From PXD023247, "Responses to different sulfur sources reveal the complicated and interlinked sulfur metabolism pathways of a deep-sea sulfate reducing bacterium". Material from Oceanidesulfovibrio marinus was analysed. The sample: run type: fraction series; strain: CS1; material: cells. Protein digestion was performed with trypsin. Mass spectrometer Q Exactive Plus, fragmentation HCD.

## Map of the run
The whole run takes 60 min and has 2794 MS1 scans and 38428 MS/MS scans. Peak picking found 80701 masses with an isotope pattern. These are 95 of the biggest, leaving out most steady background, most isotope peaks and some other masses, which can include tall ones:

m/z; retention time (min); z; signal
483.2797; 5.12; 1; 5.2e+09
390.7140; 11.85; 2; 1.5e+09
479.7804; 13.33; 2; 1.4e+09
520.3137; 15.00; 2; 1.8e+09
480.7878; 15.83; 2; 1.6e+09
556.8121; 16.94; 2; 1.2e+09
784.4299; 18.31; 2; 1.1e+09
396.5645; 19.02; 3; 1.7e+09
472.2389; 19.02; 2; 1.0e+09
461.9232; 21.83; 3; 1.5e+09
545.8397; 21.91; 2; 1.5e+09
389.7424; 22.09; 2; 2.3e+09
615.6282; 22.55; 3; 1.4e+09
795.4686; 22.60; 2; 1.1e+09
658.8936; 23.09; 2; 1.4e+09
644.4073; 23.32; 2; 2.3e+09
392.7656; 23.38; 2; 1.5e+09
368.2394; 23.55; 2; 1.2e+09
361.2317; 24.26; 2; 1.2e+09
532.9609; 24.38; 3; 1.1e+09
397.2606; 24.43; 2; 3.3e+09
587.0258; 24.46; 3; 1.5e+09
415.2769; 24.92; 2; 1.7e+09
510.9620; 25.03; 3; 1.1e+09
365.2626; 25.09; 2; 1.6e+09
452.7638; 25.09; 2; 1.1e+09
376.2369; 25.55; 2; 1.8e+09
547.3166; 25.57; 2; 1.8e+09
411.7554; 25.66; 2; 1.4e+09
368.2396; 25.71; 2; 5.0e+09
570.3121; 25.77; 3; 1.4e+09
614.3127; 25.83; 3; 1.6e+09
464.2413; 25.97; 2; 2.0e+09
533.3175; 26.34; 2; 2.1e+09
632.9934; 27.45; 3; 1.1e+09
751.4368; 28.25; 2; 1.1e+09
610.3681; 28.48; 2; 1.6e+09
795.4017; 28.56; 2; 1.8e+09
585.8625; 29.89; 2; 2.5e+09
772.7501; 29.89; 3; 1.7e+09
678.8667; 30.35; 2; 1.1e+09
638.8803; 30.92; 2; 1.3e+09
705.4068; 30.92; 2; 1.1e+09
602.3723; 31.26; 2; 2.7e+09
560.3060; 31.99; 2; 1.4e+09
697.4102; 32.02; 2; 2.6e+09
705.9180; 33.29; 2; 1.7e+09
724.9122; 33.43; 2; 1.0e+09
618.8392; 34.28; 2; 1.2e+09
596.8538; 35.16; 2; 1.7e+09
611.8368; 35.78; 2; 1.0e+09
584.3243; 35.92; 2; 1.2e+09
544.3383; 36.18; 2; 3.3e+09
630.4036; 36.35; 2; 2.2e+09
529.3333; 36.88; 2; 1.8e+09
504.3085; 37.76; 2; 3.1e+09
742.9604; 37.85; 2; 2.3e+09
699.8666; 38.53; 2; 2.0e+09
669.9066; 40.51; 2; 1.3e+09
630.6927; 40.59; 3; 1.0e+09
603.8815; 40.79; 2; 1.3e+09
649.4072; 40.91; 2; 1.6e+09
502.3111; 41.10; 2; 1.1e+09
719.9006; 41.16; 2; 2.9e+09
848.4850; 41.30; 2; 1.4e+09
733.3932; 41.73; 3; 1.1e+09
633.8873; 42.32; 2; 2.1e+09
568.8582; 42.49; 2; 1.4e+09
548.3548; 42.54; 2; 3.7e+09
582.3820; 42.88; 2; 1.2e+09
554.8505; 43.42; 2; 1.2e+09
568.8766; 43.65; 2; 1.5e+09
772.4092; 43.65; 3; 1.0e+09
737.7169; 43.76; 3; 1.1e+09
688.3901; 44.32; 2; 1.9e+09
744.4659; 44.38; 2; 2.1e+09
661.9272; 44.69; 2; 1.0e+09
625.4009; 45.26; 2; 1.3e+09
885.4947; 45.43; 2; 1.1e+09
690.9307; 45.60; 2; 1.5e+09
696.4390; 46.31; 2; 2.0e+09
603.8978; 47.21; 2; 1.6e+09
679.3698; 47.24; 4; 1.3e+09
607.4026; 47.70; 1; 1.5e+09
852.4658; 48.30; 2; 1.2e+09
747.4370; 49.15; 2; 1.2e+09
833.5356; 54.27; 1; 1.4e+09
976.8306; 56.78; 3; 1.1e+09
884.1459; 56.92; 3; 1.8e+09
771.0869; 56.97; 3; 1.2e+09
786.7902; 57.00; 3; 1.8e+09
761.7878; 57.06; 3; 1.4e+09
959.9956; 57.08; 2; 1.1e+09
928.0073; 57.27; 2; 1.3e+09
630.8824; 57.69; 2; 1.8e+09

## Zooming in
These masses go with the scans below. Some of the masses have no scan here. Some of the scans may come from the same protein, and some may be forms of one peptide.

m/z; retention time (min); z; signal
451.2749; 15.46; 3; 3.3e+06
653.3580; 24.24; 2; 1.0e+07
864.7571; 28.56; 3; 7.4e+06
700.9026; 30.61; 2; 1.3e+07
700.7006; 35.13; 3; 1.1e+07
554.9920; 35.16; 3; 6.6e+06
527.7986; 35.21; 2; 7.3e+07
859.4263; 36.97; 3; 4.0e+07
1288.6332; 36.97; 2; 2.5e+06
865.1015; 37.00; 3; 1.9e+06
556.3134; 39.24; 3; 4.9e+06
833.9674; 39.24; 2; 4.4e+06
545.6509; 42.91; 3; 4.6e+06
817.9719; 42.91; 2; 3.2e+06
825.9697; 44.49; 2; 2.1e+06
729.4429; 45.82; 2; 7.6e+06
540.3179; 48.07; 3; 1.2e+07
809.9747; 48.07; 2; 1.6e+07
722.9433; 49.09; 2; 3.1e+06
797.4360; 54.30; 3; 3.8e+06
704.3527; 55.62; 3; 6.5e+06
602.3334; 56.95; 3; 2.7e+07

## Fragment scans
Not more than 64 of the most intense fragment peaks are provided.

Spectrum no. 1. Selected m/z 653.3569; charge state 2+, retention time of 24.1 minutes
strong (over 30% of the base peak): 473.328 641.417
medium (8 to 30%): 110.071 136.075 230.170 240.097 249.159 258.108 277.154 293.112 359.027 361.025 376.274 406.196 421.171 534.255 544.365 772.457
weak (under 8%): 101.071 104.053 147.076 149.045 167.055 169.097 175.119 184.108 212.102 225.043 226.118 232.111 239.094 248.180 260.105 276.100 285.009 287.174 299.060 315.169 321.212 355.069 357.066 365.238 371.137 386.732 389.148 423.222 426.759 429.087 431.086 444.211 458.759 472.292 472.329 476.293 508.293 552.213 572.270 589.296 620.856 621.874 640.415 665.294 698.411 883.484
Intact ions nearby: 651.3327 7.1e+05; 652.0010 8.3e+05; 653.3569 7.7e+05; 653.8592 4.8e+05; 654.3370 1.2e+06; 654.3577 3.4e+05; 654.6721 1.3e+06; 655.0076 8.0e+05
Proposed peptide: LYEQMPAPK(+229.16), 99%
Protein: NADH-quinone oxidoreductase subunit B (nuoB, A0A6P1ZN19)
Fragment matches: y4 (641.417), y2 (473.328), a2 (249.159), b2 (277.154), Imm-Y (136.075), internal-EQ (258.108), cleaved tag (230.170), y1 (376.274), internal-EQ-H2O (240.097), internal-YEQ (421.171), y5 (772.457), b3 (406.196), b4 (534.255), internal-YE (293.112), y3 (544.365), internal-EQM-H2O (371.137), y4++ (321.212), internal-PA (169.097), Imm-Q (101.071), internal-QM (260.105), internal-EQM (389.148), y5++ (386.732), b5 (665.294), internal-QM-CO (232.111), y6-NH3 (883.484), Imm-M (104.053), internal-YEQM (552.213)

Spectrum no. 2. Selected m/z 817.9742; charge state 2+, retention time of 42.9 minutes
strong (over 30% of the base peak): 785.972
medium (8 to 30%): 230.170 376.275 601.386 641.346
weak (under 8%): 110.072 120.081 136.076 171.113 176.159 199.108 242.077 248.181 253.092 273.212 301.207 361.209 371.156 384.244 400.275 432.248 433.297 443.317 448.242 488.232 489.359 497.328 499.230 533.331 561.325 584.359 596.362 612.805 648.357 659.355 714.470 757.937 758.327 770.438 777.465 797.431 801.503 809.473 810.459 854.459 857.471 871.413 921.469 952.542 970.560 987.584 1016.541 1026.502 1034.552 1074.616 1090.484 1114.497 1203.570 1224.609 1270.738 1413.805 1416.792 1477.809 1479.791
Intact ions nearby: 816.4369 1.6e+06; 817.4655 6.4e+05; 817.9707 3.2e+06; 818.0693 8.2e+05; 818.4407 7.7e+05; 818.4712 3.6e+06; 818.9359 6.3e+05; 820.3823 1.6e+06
Proposed peptide: (+229.16)-AM(+15.99)ISWSLPQK(+229.16), 99%
Protein: NADH-quinone oxidoreductase subunit B (nuoB, A0A6P1ZN19)
Fragment matches: p-CH4SO++ (785.972), y3 (601.386), cleaved tag (230.170), y1 (376.275), b1 (301.207), y5 (801.503), y7 (1074.616), b2-CH4SO (384.244), y4 (714.470), b2 (448.242), y6-NH3 (970.560), b6-CH4SO (857.471), b7 (1034.552), a1 (273.212), b3-CH4SO (497.328), y3-NH3 (584.359), b6 (921.469), y6 (987.584), y9-NH3++ (659.355), b4 (648.357), b3 (561.325), b5-CH4SO (770.438), a3 (533.331), y9-CH4SO (1270.738), b7-H2O (1016.541)

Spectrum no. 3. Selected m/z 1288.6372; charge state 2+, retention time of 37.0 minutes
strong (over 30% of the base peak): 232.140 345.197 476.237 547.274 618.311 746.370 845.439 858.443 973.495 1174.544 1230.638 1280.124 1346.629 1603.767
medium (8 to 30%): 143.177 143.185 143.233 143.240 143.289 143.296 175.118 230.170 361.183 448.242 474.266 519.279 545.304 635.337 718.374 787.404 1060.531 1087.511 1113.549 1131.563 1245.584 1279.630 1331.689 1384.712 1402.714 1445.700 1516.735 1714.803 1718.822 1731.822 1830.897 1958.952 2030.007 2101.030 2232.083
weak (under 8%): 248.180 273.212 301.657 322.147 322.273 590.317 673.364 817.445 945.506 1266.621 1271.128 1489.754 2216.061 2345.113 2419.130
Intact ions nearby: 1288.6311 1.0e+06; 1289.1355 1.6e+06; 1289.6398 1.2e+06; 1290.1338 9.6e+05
Proposed peptide: (+229.16)-DMAAQVQSAVTASNDANQALEGR, 99%
Protein: Uncharacterized protein (DQK91_13255, A0A6P1ZG23)
Fragment matches: b5 (746.370), y8 (858.443), p-NH3++ (1280.124), b6 (845.439), y2 (232.140), b1 (345.197), b4 (618.311), b7 (973.495), b3 (547.274), y13 (1346.629), b10 (1230.638), b2 (476.237), y11 (1174.544), y17 (1731.822), b9 (1131.563), p-H2O++ (1279.630), y3 (361.183), b15 (1718.822), y12 (1245.584), y14 (1445.700), y18 (1830.897), y5 (545.304), cleaved tag (230.170), b8 (1060.531), y4 (474.266), y15 (1516.735), a5 (718.374), b11 (1331.689), y1 (175.118), y7 (787.404), y20 (2030.007), y19 (1958.952), y10 (1087.511), y17-NH3 (1714.803), b9-H2O (1113.549), b12-H2O (1384.712), a3 (519.279), b12 (1402.714), y22 (2232.083), a2 (448.242), y21 (2101.030), y6 (673.364), a4 (590.317), b21 (2345.113), a6 (817.445), a7 (945.506), b13 (1489.754), b20 (2216.061)

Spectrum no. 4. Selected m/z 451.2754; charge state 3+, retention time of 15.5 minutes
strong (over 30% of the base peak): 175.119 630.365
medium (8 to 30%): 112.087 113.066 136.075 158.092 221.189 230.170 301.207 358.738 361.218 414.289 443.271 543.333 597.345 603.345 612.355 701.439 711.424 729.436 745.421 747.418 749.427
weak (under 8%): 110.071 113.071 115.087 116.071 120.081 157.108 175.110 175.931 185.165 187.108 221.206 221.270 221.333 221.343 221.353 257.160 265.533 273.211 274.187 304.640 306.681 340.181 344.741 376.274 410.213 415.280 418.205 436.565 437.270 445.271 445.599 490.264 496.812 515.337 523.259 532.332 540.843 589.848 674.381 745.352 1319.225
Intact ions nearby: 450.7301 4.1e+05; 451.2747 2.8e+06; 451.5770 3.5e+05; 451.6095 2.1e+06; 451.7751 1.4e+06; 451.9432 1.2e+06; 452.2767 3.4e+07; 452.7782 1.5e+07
Proposed peptide: (+229.16)-K(+229.16)EIYANR, 60%; anything else, 40%
Protein: Methylenetetrahydrofolate--tRNA-(uracil-5-)-methyltransferase TrmFO (trmFO, A0ABX6NER1), if the peptide is right
Fragment matches: y1 (175.119), y1-NH3 (158.092), cleaved tag (230.170), Imm-Y (136.075), Imm-R-NH3 (112.087), b2++ (358.738), b5++ (532.332), b4++ (496.812), p-NH3+++ (445.599), y4 (523.259), b3++ (415.280), p-H2O+++ (445.271), y1-H2O (157.108)

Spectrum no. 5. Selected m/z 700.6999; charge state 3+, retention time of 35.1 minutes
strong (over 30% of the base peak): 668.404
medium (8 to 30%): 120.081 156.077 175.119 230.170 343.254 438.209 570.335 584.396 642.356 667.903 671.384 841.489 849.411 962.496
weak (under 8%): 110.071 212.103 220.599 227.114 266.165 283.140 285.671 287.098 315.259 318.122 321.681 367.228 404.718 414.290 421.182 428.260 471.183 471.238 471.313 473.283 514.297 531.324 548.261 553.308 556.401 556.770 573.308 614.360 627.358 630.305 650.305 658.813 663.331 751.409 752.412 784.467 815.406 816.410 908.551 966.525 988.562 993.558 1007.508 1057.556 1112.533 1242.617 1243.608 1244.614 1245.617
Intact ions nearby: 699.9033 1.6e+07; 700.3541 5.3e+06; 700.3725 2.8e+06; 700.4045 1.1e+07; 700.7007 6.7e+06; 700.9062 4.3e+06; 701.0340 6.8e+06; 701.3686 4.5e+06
Proposed peptide: (+229.16)-HFQPSN(+0.98)GNFGLTPALNR, 90%
Protein: Methylenetetrahydrofolate--tRNA-(uracil-5-)-methyltransferase TrmFO (trmFO, A0ABX6NER1)
Fragment matches: b3 (642.356), y5 (570.335), y8 (841.489), cleaved tag (230.170), y6 (671.384), y1 (175.119), Imm-F (120.081), b2 (514.297), b1 (367.228), b8++ (556.770), b3++ (321.681), y5++ (285.671), Imm-H (110.071), internal-PSN(+0.98)GN (471.183), y7 (784.467), b10++ (658.813), y9 (988.562), a3 (614.360), b9++ (630.305), b10-NH3++ (650.305), b8-NH3++ (548.261), b8 (1112.533), b5-H2O++ (404.718), b6++ (471.238), internal-N(+0.98)GN (287.098), y4 (473.283), y5-NH3 (553.308)

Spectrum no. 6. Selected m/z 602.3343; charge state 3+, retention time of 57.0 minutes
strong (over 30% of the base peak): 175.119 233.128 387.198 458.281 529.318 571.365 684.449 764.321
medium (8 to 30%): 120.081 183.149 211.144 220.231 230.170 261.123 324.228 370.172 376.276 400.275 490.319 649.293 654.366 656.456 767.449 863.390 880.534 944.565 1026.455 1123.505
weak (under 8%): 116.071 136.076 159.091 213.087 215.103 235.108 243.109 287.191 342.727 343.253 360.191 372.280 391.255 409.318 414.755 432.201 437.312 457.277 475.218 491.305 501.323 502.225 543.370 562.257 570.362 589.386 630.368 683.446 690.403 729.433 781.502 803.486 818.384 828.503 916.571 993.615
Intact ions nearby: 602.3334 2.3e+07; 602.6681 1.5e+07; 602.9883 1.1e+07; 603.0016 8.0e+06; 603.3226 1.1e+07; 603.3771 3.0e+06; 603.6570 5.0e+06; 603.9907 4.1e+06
Proposed peptide: (+229.16)-FLEALLAGETVPC(+57.02)R, 35%; anything else, 65%
Protein: Methylenetetrahydrofolate--tRNA-(uracil-5-)-methyltransferase TrmFO (trmFO, A0ABX6NER1), if the peptide is right
Fragment matches: y1 (175.119), cleaved tag (230.170), b2 (490.319), Imm-F (120.081), b5 (803.486), b6 (916.571), b4 (690.403), y7 (818.384), y3 (432.201)

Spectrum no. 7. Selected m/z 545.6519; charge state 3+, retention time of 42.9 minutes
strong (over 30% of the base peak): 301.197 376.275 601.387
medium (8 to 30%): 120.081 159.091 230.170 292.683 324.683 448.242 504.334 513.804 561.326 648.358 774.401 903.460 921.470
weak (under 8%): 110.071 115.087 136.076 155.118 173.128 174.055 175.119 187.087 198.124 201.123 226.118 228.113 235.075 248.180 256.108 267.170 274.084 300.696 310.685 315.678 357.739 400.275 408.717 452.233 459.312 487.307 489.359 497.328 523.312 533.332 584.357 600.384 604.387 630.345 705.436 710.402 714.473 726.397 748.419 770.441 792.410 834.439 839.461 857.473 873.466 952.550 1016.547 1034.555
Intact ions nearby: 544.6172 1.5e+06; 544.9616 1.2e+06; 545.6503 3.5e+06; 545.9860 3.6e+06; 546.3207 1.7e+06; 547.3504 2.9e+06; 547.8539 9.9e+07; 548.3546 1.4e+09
Same neutral mass as scan 2, in a different charge state and at about the same time. The peaks in common include that scan's b2, b3, b4, b6, b7, y1, y3 and y4.
Proposed peptide: (+229.16)-AM(+15.99)ISWSLPQK(+229.16), 99%
Protein: NADH-quinone oxidoreductase subunit B (nuoB, A0A6P1ZN19)
Fragment matches: y3 (601.387), y3++ (301.197), y1 (376.275), y2 (504.334), Imm-W (159.091), b6-H2O (903.460), cleaved tag (230.170), b4 (648.358), b6 (921.470), y3-NH3++ (292.683), b3 (561.326), b2 (448.242), b6-CH4SO (857.473), y2-NH3 (487.307), internal-PQ (226.118), b5 (834.439), y3-NH3 (584.357), internal-IS-CO (173.128), b4-H2O (630.345), a3 (533.332), internal-PQ-CO (198.124), b5-CH4SO (770.441), b7-H2O (1016.547), y4 (714.473), y4++ (357.739), b7 (1034.555), b3-CH4SO (497.328), internal-IS (201.123)

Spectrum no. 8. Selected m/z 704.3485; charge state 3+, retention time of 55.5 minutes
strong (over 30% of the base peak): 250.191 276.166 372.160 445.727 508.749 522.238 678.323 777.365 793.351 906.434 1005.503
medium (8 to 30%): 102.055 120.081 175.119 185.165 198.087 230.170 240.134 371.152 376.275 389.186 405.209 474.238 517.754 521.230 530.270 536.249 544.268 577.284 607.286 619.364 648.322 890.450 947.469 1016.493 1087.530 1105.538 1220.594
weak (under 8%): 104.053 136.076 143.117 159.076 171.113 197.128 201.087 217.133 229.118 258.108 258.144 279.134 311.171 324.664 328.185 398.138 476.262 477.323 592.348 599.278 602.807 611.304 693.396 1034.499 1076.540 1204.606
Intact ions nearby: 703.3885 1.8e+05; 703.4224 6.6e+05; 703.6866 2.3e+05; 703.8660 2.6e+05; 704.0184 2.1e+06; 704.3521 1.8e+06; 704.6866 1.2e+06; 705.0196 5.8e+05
Proposed peptide: (+229.16)-SEMAELGSAVIDAAMETR via the M+1 peak, 90%
Protein: Methylenetetrahydrofolate--tRNA-(uracil-5-)-methyltransferase TrmFO (trmFO, A0ABX6NER1)
Fragment matches: b5 (777.365), y8 (906.434), y7 (793.351), y6 (678.323), y2 (276.166), y9 (1005.503), b4 (648.322), internal-LGS-H2O (240.134), y5 (607.286), y4 (536.249), b8-H2O (1016.493), b9 (1105.538), b6 (890.450), y1 (175.119), b3 (577.284), b7 (947.469), cleaved tag (230.170), y3 (405.209), Imm-E (102.055), y12 (1220.594), b9-H2O (1087.530), y10 (1076.540), internal-LG (171.113), b8 (1034.499), b10 (1204.606), internal-AE (201.087), Imm-M (104.053), internal-DAA (258.108), internal-ID (229.118), internal-LGS (258.144), internal-SA (159.076), internal-LG-CO (143.117), internal-VID (328.185)

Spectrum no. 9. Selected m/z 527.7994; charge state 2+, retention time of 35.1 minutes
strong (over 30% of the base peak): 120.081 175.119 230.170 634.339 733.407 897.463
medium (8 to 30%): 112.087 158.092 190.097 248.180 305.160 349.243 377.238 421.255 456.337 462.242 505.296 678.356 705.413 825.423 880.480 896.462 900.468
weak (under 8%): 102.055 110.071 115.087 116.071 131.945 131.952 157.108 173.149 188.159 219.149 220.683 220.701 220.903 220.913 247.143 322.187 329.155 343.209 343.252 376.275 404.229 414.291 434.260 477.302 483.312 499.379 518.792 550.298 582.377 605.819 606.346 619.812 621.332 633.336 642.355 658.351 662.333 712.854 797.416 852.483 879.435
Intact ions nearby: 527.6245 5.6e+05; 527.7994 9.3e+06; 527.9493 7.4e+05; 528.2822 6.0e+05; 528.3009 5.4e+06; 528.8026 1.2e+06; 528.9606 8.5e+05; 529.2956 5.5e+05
Proposed peptide: (+229.16)-FGAEVFR, 99%
Protein: NADH-quinone oxidoreductase subunit B (nuoB, A0A6P1ZN19)
Fragment matches: y1 (175.119), b4 (634.339), Imm-F (120.081), cleaved tag (230.170), b5 (733.407), y2-NH3 (305.160), y3 (421.255), y1-NH3 (158.092), y6 (678.356), b3 (505.296), b6 (880.480), b1 (377.238), a5 (705.413), Imm-R-NH3 (112.087), a1 (349.243), a4 (606.346), y2 (322.187), Imm-E (102.055), a6 (852.483), b2 (434.260), y3-NH3 (404.229), p-H2O++ (518.792), internal-VF-CO (219.149), y1-H2O (157.108), a3 (477.302), y5 (621.332), y4 (550.298), internal-VF (247.143)

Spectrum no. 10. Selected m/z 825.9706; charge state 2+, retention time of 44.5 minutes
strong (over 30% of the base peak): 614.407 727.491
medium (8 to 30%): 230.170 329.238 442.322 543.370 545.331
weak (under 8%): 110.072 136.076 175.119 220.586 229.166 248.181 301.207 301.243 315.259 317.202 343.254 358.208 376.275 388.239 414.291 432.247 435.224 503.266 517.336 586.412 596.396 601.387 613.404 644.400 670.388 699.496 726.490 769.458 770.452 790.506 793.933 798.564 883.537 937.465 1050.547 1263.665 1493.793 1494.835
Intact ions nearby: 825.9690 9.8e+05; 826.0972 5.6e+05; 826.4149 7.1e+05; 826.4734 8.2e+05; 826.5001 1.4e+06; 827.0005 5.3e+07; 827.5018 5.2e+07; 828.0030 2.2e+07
Proposed peptide: (+229.16)-AMISW(+31.99)SLPQK(+229.16), 40%; anything else, 60%
Protein: NADH-quinone oxidoreductase subunit B (nuoB, A0A6P1ZN19), if the peptide is right
Fragment matches: cleaved tag (230.170), b3 (545.331), y3 (601.387), y1 (376.275), b1 (301.207), b2 (432.247), b7 (1050.547), b6 (937.465), a3 (517.336)

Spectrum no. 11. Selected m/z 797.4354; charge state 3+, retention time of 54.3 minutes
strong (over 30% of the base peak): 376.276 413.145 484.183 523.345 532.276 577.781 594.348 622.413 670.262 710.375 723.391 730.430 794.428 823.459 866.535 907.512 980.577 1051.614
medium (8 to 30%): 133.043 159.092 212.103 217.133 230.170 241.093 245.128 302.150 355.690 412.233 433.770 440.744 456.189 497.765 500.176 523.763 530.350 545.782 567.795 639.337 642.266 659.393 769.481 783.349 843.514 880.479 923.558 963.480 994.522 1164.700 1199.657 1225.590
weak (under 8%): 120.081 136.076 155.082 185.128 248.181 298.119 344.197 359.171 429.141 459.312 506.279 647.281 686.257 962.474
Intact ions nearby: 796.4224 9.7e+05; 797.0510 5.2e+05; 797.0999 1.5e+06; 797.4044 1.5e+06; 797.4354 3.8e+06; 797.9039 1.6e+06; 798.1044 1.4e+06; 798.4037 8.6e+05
Proposed peptide: (+229.16)-YVM(+15.99)ALGNC(+57.02)AIAGGPFVFK(+229.16) via the M+1 peak, 99%
Protein: NADH-quinone oxidoreductase subunit B (nuoB, A0A6P1ZN19)
Fragment matches: y2 (523.345), y1 (376.276), y7 (980.577), y5 (866.535), y3 (622.413), y8 (1051.614), b4 (710.375), b5 (823.459), cleaved tag (230.170), y6 (923.558), b9 (1225.590), b6 (880.479), y5++ (433.770), internal-GGP (212.103), b3 (639.337), y4 (769.481), internal-GPF (302.150), Imm-C(cam) (133.043), y9 (1164.700), b7 (994.522), Imm-F (120.081), Imm-Y (136.076), internal-PFV (344.197), internal-GGPF (359.171)

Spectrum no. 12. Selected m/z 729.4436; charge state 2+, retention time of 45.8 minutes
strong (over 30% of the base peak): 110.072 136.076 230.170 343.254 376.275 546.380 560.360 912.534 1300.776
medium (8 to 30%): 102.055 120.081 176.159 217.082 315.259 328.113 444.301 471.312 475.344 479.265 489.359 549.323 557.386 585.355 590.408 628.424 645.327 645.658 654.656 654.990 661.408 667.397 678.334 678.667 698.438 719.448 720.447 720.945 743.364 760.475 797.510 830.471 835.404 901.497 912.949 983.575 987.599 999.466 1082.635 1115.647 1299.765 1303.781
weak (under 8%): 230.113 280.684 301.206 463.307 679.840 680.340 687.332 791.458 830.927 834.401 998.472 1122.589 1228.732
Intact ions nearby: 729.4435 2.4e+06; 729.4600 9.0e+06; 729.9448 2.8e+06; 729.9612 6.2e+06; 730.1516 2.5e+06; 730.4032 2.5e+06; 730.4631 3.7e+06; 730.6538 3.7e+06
Proposed peptide: (+229.16)-LTLAYGSFK(+229.16), 99%
Protein: Methylenetetrahydrofolate--tRNA-(uracil-5-)-methyltransferase TrmFO (trmFO, A0ABX6NER1)
Fragment matches: cleaved tag (230.170), y1 (376.275), b1 (343.254), Imm-Y (136.076), Imm-F (120.081), a1 (315.259), y6 (901.497), b4 (628.424), y4 (667.397), b3 (557.386), b2 (444.301)

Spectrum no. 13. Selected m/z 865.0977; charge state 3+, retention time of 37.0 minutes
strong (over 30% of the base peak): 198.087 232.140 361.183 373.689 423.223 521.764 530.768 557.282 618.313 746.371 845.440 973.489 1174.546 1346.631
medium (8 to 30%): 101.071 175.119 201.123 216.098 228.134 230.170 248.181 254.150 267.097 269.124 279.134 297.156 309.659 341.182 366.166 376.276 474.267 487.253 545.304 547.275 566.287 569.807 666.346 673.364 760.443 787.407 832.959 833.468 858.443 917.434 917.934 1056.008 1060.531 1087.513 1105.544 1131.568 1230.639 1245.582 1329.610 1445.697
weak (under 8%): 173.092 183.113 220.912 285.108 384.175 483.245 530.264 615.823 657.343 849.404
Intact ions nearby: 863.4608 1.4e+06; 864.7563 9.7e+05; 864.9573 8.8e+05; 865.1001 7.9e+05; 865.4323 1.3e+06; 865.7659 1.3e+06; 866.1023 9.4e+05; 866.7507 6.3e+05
Proposed peptide: (+229.16)-DM(+15.99)AAQVQSAVTASNDANQALEGR via the M+1 peak, 85%; anything else, 15%
Protein: Uncharacterized protein (DQK91_13255, A0A6P1ZG23)
Fragment matches: y2 (232.140), y11 (1174.546), y3 (361.183), y13 (1346.631), y12 (1245.582), y5 (545.304), y8 (858.443), y10 (1087.513), y4 (474.267), y7 (787.407), Imm-Q (101.071), y1 (175.119), y14 (1445.697), y6 (673.364), cleaved tag (230.170), y13-NH3 (1329.610)

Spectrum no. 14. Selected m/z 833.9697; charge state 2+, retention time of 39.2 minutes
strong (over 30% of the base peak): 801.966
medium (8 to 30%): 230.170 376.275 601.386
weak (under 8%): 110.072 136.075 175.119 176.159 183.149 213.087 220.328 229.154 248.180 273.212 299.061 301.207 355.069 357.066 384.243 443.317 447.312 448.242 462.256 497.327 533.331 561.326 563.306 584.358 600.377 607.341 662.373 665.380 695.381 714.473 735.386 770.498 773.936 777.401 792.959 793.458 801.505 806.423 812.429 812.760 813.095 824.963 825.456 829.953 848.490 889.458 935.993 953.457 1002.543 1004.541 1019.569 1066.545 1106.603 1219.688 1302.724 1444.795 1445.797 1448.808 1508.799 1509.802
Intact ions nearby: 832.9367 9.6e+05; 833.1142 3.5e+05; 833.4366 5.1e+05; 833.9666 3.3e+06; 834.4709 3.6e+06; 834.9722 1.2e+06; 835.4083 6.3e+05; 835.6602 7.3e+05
Relative to scan 7, this peptide measures about 31.99 Da heavier. Shared peaks include scan 7's b2, b3, y1, y3 and y4. Moved by the same mass: that scan's b6 to 953.457, b7 to 1066.545.
Proposed peptide: (+229.16)-AM(+15.99)ISW(+31.99)SLPQK(+229.16), 90%
Protein: NADH-quinone oxidoreductase subunit B (nuoB, A0A6P1ZN19)
Fragment matches: p-CH4SO++ (801.966), y3 (601.386), cleaved tag (230.170), y1 (376.275), y6-NH3 (1002.543), b1 (301.207), y7 (1106.603), b7 (1066.545), b2 (448.242), b2-CH4SO (384.243), p-NH3++ (825.456), a1 (273.212), p-H2O++ (824.963), b3-CH4SO (497.327), b6-CH4SO (889.458), y4 (714.473), y5 (801.505), b6 (953.457), b3 (561.326), y8 (1219.688), y3-NH3 (584.358), y6 (1019.569), y9-CH4SO (1302.724), a3 (533.331)

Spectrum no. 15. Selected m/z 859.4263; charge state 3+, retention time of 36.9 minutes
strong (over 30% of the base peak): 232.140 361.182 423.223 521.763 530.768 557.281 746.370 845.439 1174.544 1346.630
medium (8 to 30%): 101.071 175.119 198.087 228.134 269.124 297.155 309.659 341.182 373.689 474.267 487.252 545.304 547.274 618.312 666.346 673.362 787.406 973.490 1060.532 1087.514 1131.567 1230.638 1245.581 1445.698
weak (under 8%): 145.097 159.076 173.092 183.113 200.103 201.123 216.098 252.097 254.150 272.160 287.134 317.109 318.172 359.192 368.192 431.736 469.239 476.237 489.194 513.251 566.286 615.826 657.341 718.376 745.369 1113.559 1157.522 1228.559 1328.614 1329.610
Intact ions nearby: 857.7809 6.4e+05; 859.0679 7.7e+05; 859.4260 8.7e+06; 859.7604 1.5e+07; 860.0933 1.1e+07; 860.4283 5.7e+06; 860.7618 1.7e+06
The same neutral mass as scan 3, in a different charge state and at about the same time. Shared peaks include scan 3's y5, y6, y7, y10, y11, y12, y13 and y14.
Proposed peptide: (+229.16)-DMAAQVQSAVTASNDANQALEGR, 99%
Protein: Uncharacterized protein (DQK91_13255, A0A6P1ZG23)
Fragment matches: b5 (746.370), y2 (232.140), b6 (845.439), y11 (1174.544), y3 (361.182), y13 (1346.630), b7 (973.490), b4 (618.312), y12 (1245.581), internal-QS-H2O (198.087), internal-QV (228.134), b3 (547.274), y4 (474.267), y5 (545.304), y10 (1087.514), y7 (787.406), b9 (1131.567), b10 (1230.638), internal-QSA-H2O (269.124), y14 (1445.698), Imm-Q (101.071), b8 (1060.532), y6 (673.362), y1 (175.119), internal-VT-H2O (183.113), b9-H2O (1113.559), internal-QS (216.098), y13-NH3 (1329.610), internal-VT (201.123), internal-AQ (200.103), internal-AVT-H2O (254.150), y11-NH3 (1157.522), internal-TA (173.092), internal-SA (159.076), y12-NH3 (1228.559), b2 (476.237), internal-SAVT (359.192), a5 (718.376), internal-SND (317.109), y13-H2O (1328.614), internal-AVT (272.160), internal-QSA (287.134), internal-TA-CO (145.097)

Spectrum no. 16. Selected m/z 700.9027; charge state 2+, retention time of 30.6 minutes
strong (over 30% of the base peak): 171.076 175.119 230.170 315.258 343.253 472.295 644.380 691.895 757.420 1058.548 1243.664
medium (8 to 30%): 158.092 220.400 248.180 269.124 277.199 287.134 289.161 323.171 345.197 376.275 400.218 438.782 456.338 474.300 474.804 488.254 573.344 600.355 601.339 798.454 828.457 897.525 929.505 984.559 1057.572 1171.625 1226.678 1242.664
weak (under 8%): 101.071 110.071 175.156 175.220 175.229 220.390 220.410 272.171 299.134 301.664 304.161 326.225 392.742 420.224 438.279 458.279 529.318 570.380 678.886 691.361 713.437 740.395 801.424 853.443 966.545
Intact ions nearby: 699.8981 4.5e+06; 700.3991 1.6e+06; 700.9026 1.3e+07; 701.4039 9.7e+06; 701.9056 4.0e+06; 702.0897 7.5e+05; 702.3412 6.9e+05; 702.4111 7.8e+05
Proposed peptide: (+229.16)-IETAPGVSLER, 99%
Protein: Methylenetetrahydrofolate--tRNA-(uracil-5-)-methyltransferase TrmFO (trmFO, A0ABX6NER1)
Fragment matches: y1 (175.119), cleaved tag (230.170), b4 (644.380), b1 (343.253), a1 (315.258), b2 (472.295), y10 (1058.548), y7 (757.420), p-H2O++ (691.895), b3 (573.344), y9 (929.505), b10 (1226.678), y8 (828.457), b8 (984.559), b7 (897.525), y2-NH3 (287.134), y1-NH3 (158.092), b6 (798.454), y3-NH3 (400.218), y7-NH3 (740.395), y2 (304.161), b8-H2O (966.545)

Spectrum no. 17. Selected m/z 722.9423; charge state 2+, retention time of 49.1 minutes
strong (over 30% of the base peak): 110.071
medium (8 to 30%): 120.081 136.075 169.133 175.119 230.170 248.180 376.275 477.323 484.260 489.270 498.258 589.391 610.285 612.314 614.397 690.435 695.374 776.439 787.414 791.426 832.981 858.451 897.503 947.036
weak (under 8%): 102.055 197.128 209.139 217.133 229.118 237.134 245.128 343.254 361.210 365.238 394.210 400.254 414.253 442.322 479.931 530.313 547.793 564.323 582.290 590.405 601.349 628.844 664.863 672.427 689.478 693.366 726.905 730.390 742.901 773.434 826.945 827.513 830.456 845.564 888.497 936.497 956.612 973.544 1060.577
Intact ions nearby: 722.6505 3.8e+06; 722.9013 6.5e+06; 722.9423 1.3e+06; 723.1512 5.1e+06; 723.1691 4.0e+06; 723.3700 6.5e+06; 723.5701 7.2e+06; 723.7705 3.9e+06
Proposed peptide: (+229.16)-MQPALLWK(+229.16), 85%; anything else, 15%
Protein: AmmeMemoRadiSam system radical SAM enzyme (amrS, A0A6P1ZC42)
Fragment matches: cleaved tag (230.170), y1 (376.275), b2 (489.270), y6 (956.612), b1 (361.210)

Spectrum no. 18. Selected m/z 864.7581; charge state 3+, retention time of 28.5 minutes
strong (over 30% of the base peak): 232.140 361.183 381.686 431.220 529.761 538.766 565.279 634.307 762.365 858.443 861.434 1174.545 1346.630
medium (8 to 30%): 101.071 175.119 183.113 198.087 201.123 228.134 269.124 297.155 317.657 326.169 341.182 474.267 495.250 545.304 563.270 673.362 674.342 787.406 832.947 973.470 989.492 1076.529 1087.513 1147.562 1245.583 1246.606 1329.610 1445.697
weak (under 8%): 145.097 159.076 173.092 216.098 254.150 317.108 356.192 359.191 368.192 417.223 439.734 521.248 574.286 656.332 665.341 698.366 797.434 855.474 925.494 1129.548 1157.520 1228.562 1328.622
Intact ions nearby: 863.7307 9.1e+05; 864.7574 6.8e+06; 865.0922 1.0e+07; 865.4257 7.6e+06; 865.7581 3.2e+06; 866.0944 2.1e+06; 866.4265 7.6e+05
Relative to scan 3, this peptide measures about 15.99 Da heavier. Recurring here: scan 3's y6, y7, y8, y10, y11, y12, y13 and y14. Moved by the same mass: scan 3's b3 to 563.270, b4 to 634.307, b5 to 762.365, b6 to 861.434, b7 to 989.492.
Proposed peptide: (+229.16)-DM(+15.99)AAQVQSAVTASNDANQALEGR, 99%
Protein: Uncharacterized protein (DQK91_13255, A0A6P1ZG23)
Fragment matches: b5 (762.365), y2 (232.140), b6 (861.434), y11 (1174.545), y3 (361.183), y13 (1346.630), b4 (634.307), y8 (858.443), internal-QV (228.134), internal-QS-H2O (198.087), y10 (1087.513), y12 (1245.583), y5 (545.304), y4 (474.267), b7 (989.492), y9 (973.470), y7 (787.406), b9 (1147.562), Imm-Q (101.071), b3 (563.270), y14 (1445.697), y13-NH3 (1329.610), b8 (1076.529), internal-VT-H2O (183.113), y6 (673.362), y1 (175.119), internal-VT (201.123), internal-QS (216.098), b7-CH4SO (925.494), internal-SAVT (359.191), y12-NH3 (1228.562), b5-CH4SO (698.366), b6-CH4SO (797.434), y11-NH3 (1157.520), internal-TA (173.092), y13-H2O (1328.622), internal-SND (317.108), internal-SA (159.076), b9-H2O (1129.548), internal-QVQ (356.192), y6-NH3 (656.332), internal-TA-CO (145.097)

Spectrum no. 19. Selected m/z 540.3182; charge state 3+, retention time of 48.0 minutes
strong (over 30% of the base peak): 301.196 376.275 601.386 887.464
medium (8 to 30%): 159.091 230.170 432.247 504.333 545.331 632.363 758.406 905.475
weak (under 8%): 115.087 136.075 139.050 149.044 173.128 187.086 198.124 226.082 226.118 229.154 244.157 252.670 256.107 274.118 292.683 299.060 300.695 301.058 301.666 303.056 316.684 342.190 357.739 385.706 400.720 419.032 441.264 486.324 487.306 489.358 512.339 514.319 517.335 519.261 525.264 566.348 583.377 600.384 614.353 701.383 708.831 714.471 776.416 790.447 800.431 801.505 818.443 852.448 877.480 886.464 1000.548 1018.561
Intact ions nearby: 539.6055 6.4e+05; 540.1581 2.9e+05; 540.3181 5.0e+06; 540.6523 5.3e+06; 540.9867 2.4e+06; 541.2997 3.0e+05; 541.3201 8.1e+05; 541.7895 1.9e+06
Compared with scan 2, this peptide measures about 16.00 Da lighter. Recurring here: that scan's y1, y3, y4 and y5. Shifted by that mass: that scan's b2 to 432.247, b3 to 545.331, b4 to 632.363, b6 to 905.475, b7 to 1018.561.
Proposed peptide: (+229.16)-AMISWSLPQK(+229.16), 99%
Protein: NADH-quinone oxidoreductase subunit B (nuoB, A0A6P1ZN19)
Fragment matches: y3 (601.386), y3++ (301.196), y1 (376.275), b6-H2O (887.464), y2 (504.333), b4 (632.363), b6 (905.475), b3 (545.331), Imm-W (159.091), cleaved tag (230.170), b2 (432.247), y3-NH3++ (292.683), y2-NH3 (487.306), internal-PQ (226.118), b5 (818.443), b4-H2O (614.353), b7-H2O (1000.548), b5-H2O (800.431), a5 (790.447), internal-PQ-CO (198.124), y4++ (357.739), y4 (714.471), a3 (517.335), internal-SW-H2O (256.107), a6 (877.480), internal-SW (274.118), y2++ (252.670), b7 (1018.561), y2-NH3++ (244.157), y2-H2O (486.324), y5 (801.505), y3-H2O (583.377)

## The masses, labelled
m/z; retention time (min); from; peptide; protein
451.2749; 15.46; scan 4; (+229.16)-K(+229.16)EIYANR (uncertain); trmFO, if the peptide is right
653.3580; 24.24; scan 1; LYEQMPAPK(+229.16); nuoB
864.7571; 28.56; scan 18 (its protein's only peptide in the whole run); (+229.16)-DM(+15.99)AAQVQSAVTASNDANQALEGR; Uncharacterized protein (A0A6P1ZG23) (rests on one peptide)
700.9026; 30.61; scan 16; (+229.16)-IETAPGVSLER; trmFO
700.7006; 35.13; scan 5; (+229.16)-HFQPSN(+0.98)GNFGLTPALNR; trmFO
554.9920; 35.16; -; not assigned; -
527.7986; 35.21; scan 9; (+229.16)-FGAEVFR; nuoB
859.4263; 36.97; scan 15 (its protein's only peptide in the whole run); (+229.16)-DMAAQVQSAVTASNDANQALEGR; Uncharacterized protein (A0A6P1ZG23) (rests on one peptide)
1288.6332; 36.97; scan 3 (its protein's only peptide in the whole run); (+229.16)-DMAAQVQSAVTASNDANQALEGR; Uncharacterized protein (A0A6P1ZG23) (rests on one peptide)
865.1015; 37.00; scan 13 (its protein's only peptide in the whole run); (+229.16)-DM(+15.99)AAQVQSAVTASNDANQALEGR via the M+1 peak; Uncharacterized protein (A0A6P1ZG23) (rests on one peptide)
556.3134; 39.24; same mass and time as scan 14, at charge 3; (+229.16)-AM(+15.99)ISW(+31.99)SLPQK(+229.16); nuoB
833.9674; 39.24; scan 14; (+229.16)-AM(+15.99)ISW(+31.99)SLPQK(+229.16); nuoB
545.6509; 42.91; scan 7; (+229.16)-AM(+15.99)ISWSLPQK(+229.16); nuoB
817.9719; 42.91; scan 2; (+229.16)-AM(+15.99)ISWSLPQK(+229.16); nuoB
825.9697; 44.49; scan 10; (+229.16)-AMISW(+31.99)SLPQK(+229.16) (only a guess); nuoB, if the peptide is right
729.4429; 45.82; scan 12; (+229.16)-LTLAYGSFK(+229.16); trmFO
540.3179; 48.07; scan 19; (+229.16)-AMISWSLPQK(+229.16); nuoB
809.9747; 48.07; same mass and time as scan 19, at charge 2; (+229.16)-AMISWSLPQK(+229.16); nuoB
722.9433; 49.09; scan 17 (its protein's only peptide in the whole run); (+229.16)-MQPALLWK(+229.16); amrS (rests on one peptide)
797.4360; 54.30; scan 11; (+229.16)-YVM(+15.99)ALGNC(+57.02)AIAGGPFVFK(+229.16) via the M+1 peak; nuoB
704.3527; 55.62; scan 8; (+229.16)-SEMAELGSAVIDAAMETR via the M+1 peak; trmFO
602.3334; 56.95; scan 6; (+229.16)-FLEALLAGETVPC(+57.02)R (only a guess); trmFO, if the peptide is right

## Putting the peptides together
- Scans 1, 2, 7, 9, 11, 14 and 19: 4 peptides of NADH-quinone oxidoreductase subunit B (nuoB, A0A6P1ZN19). These scans cover residues 17-26, 63-69 and 95-121 of its 181 residues. Scan 10 may belong here too.
- Scans 5, 8, 12 and 16: 4 peptides of Methylenetetrahydrofolate--tRNA-(uracil-5-)-methyltransferase TrmFO (trmFO, A0ABX6NER1). These scans cover residues 72-89, 111-121, 254-262 and 408-424 of its 458 residues. Scans 4 and 6 may belong here too.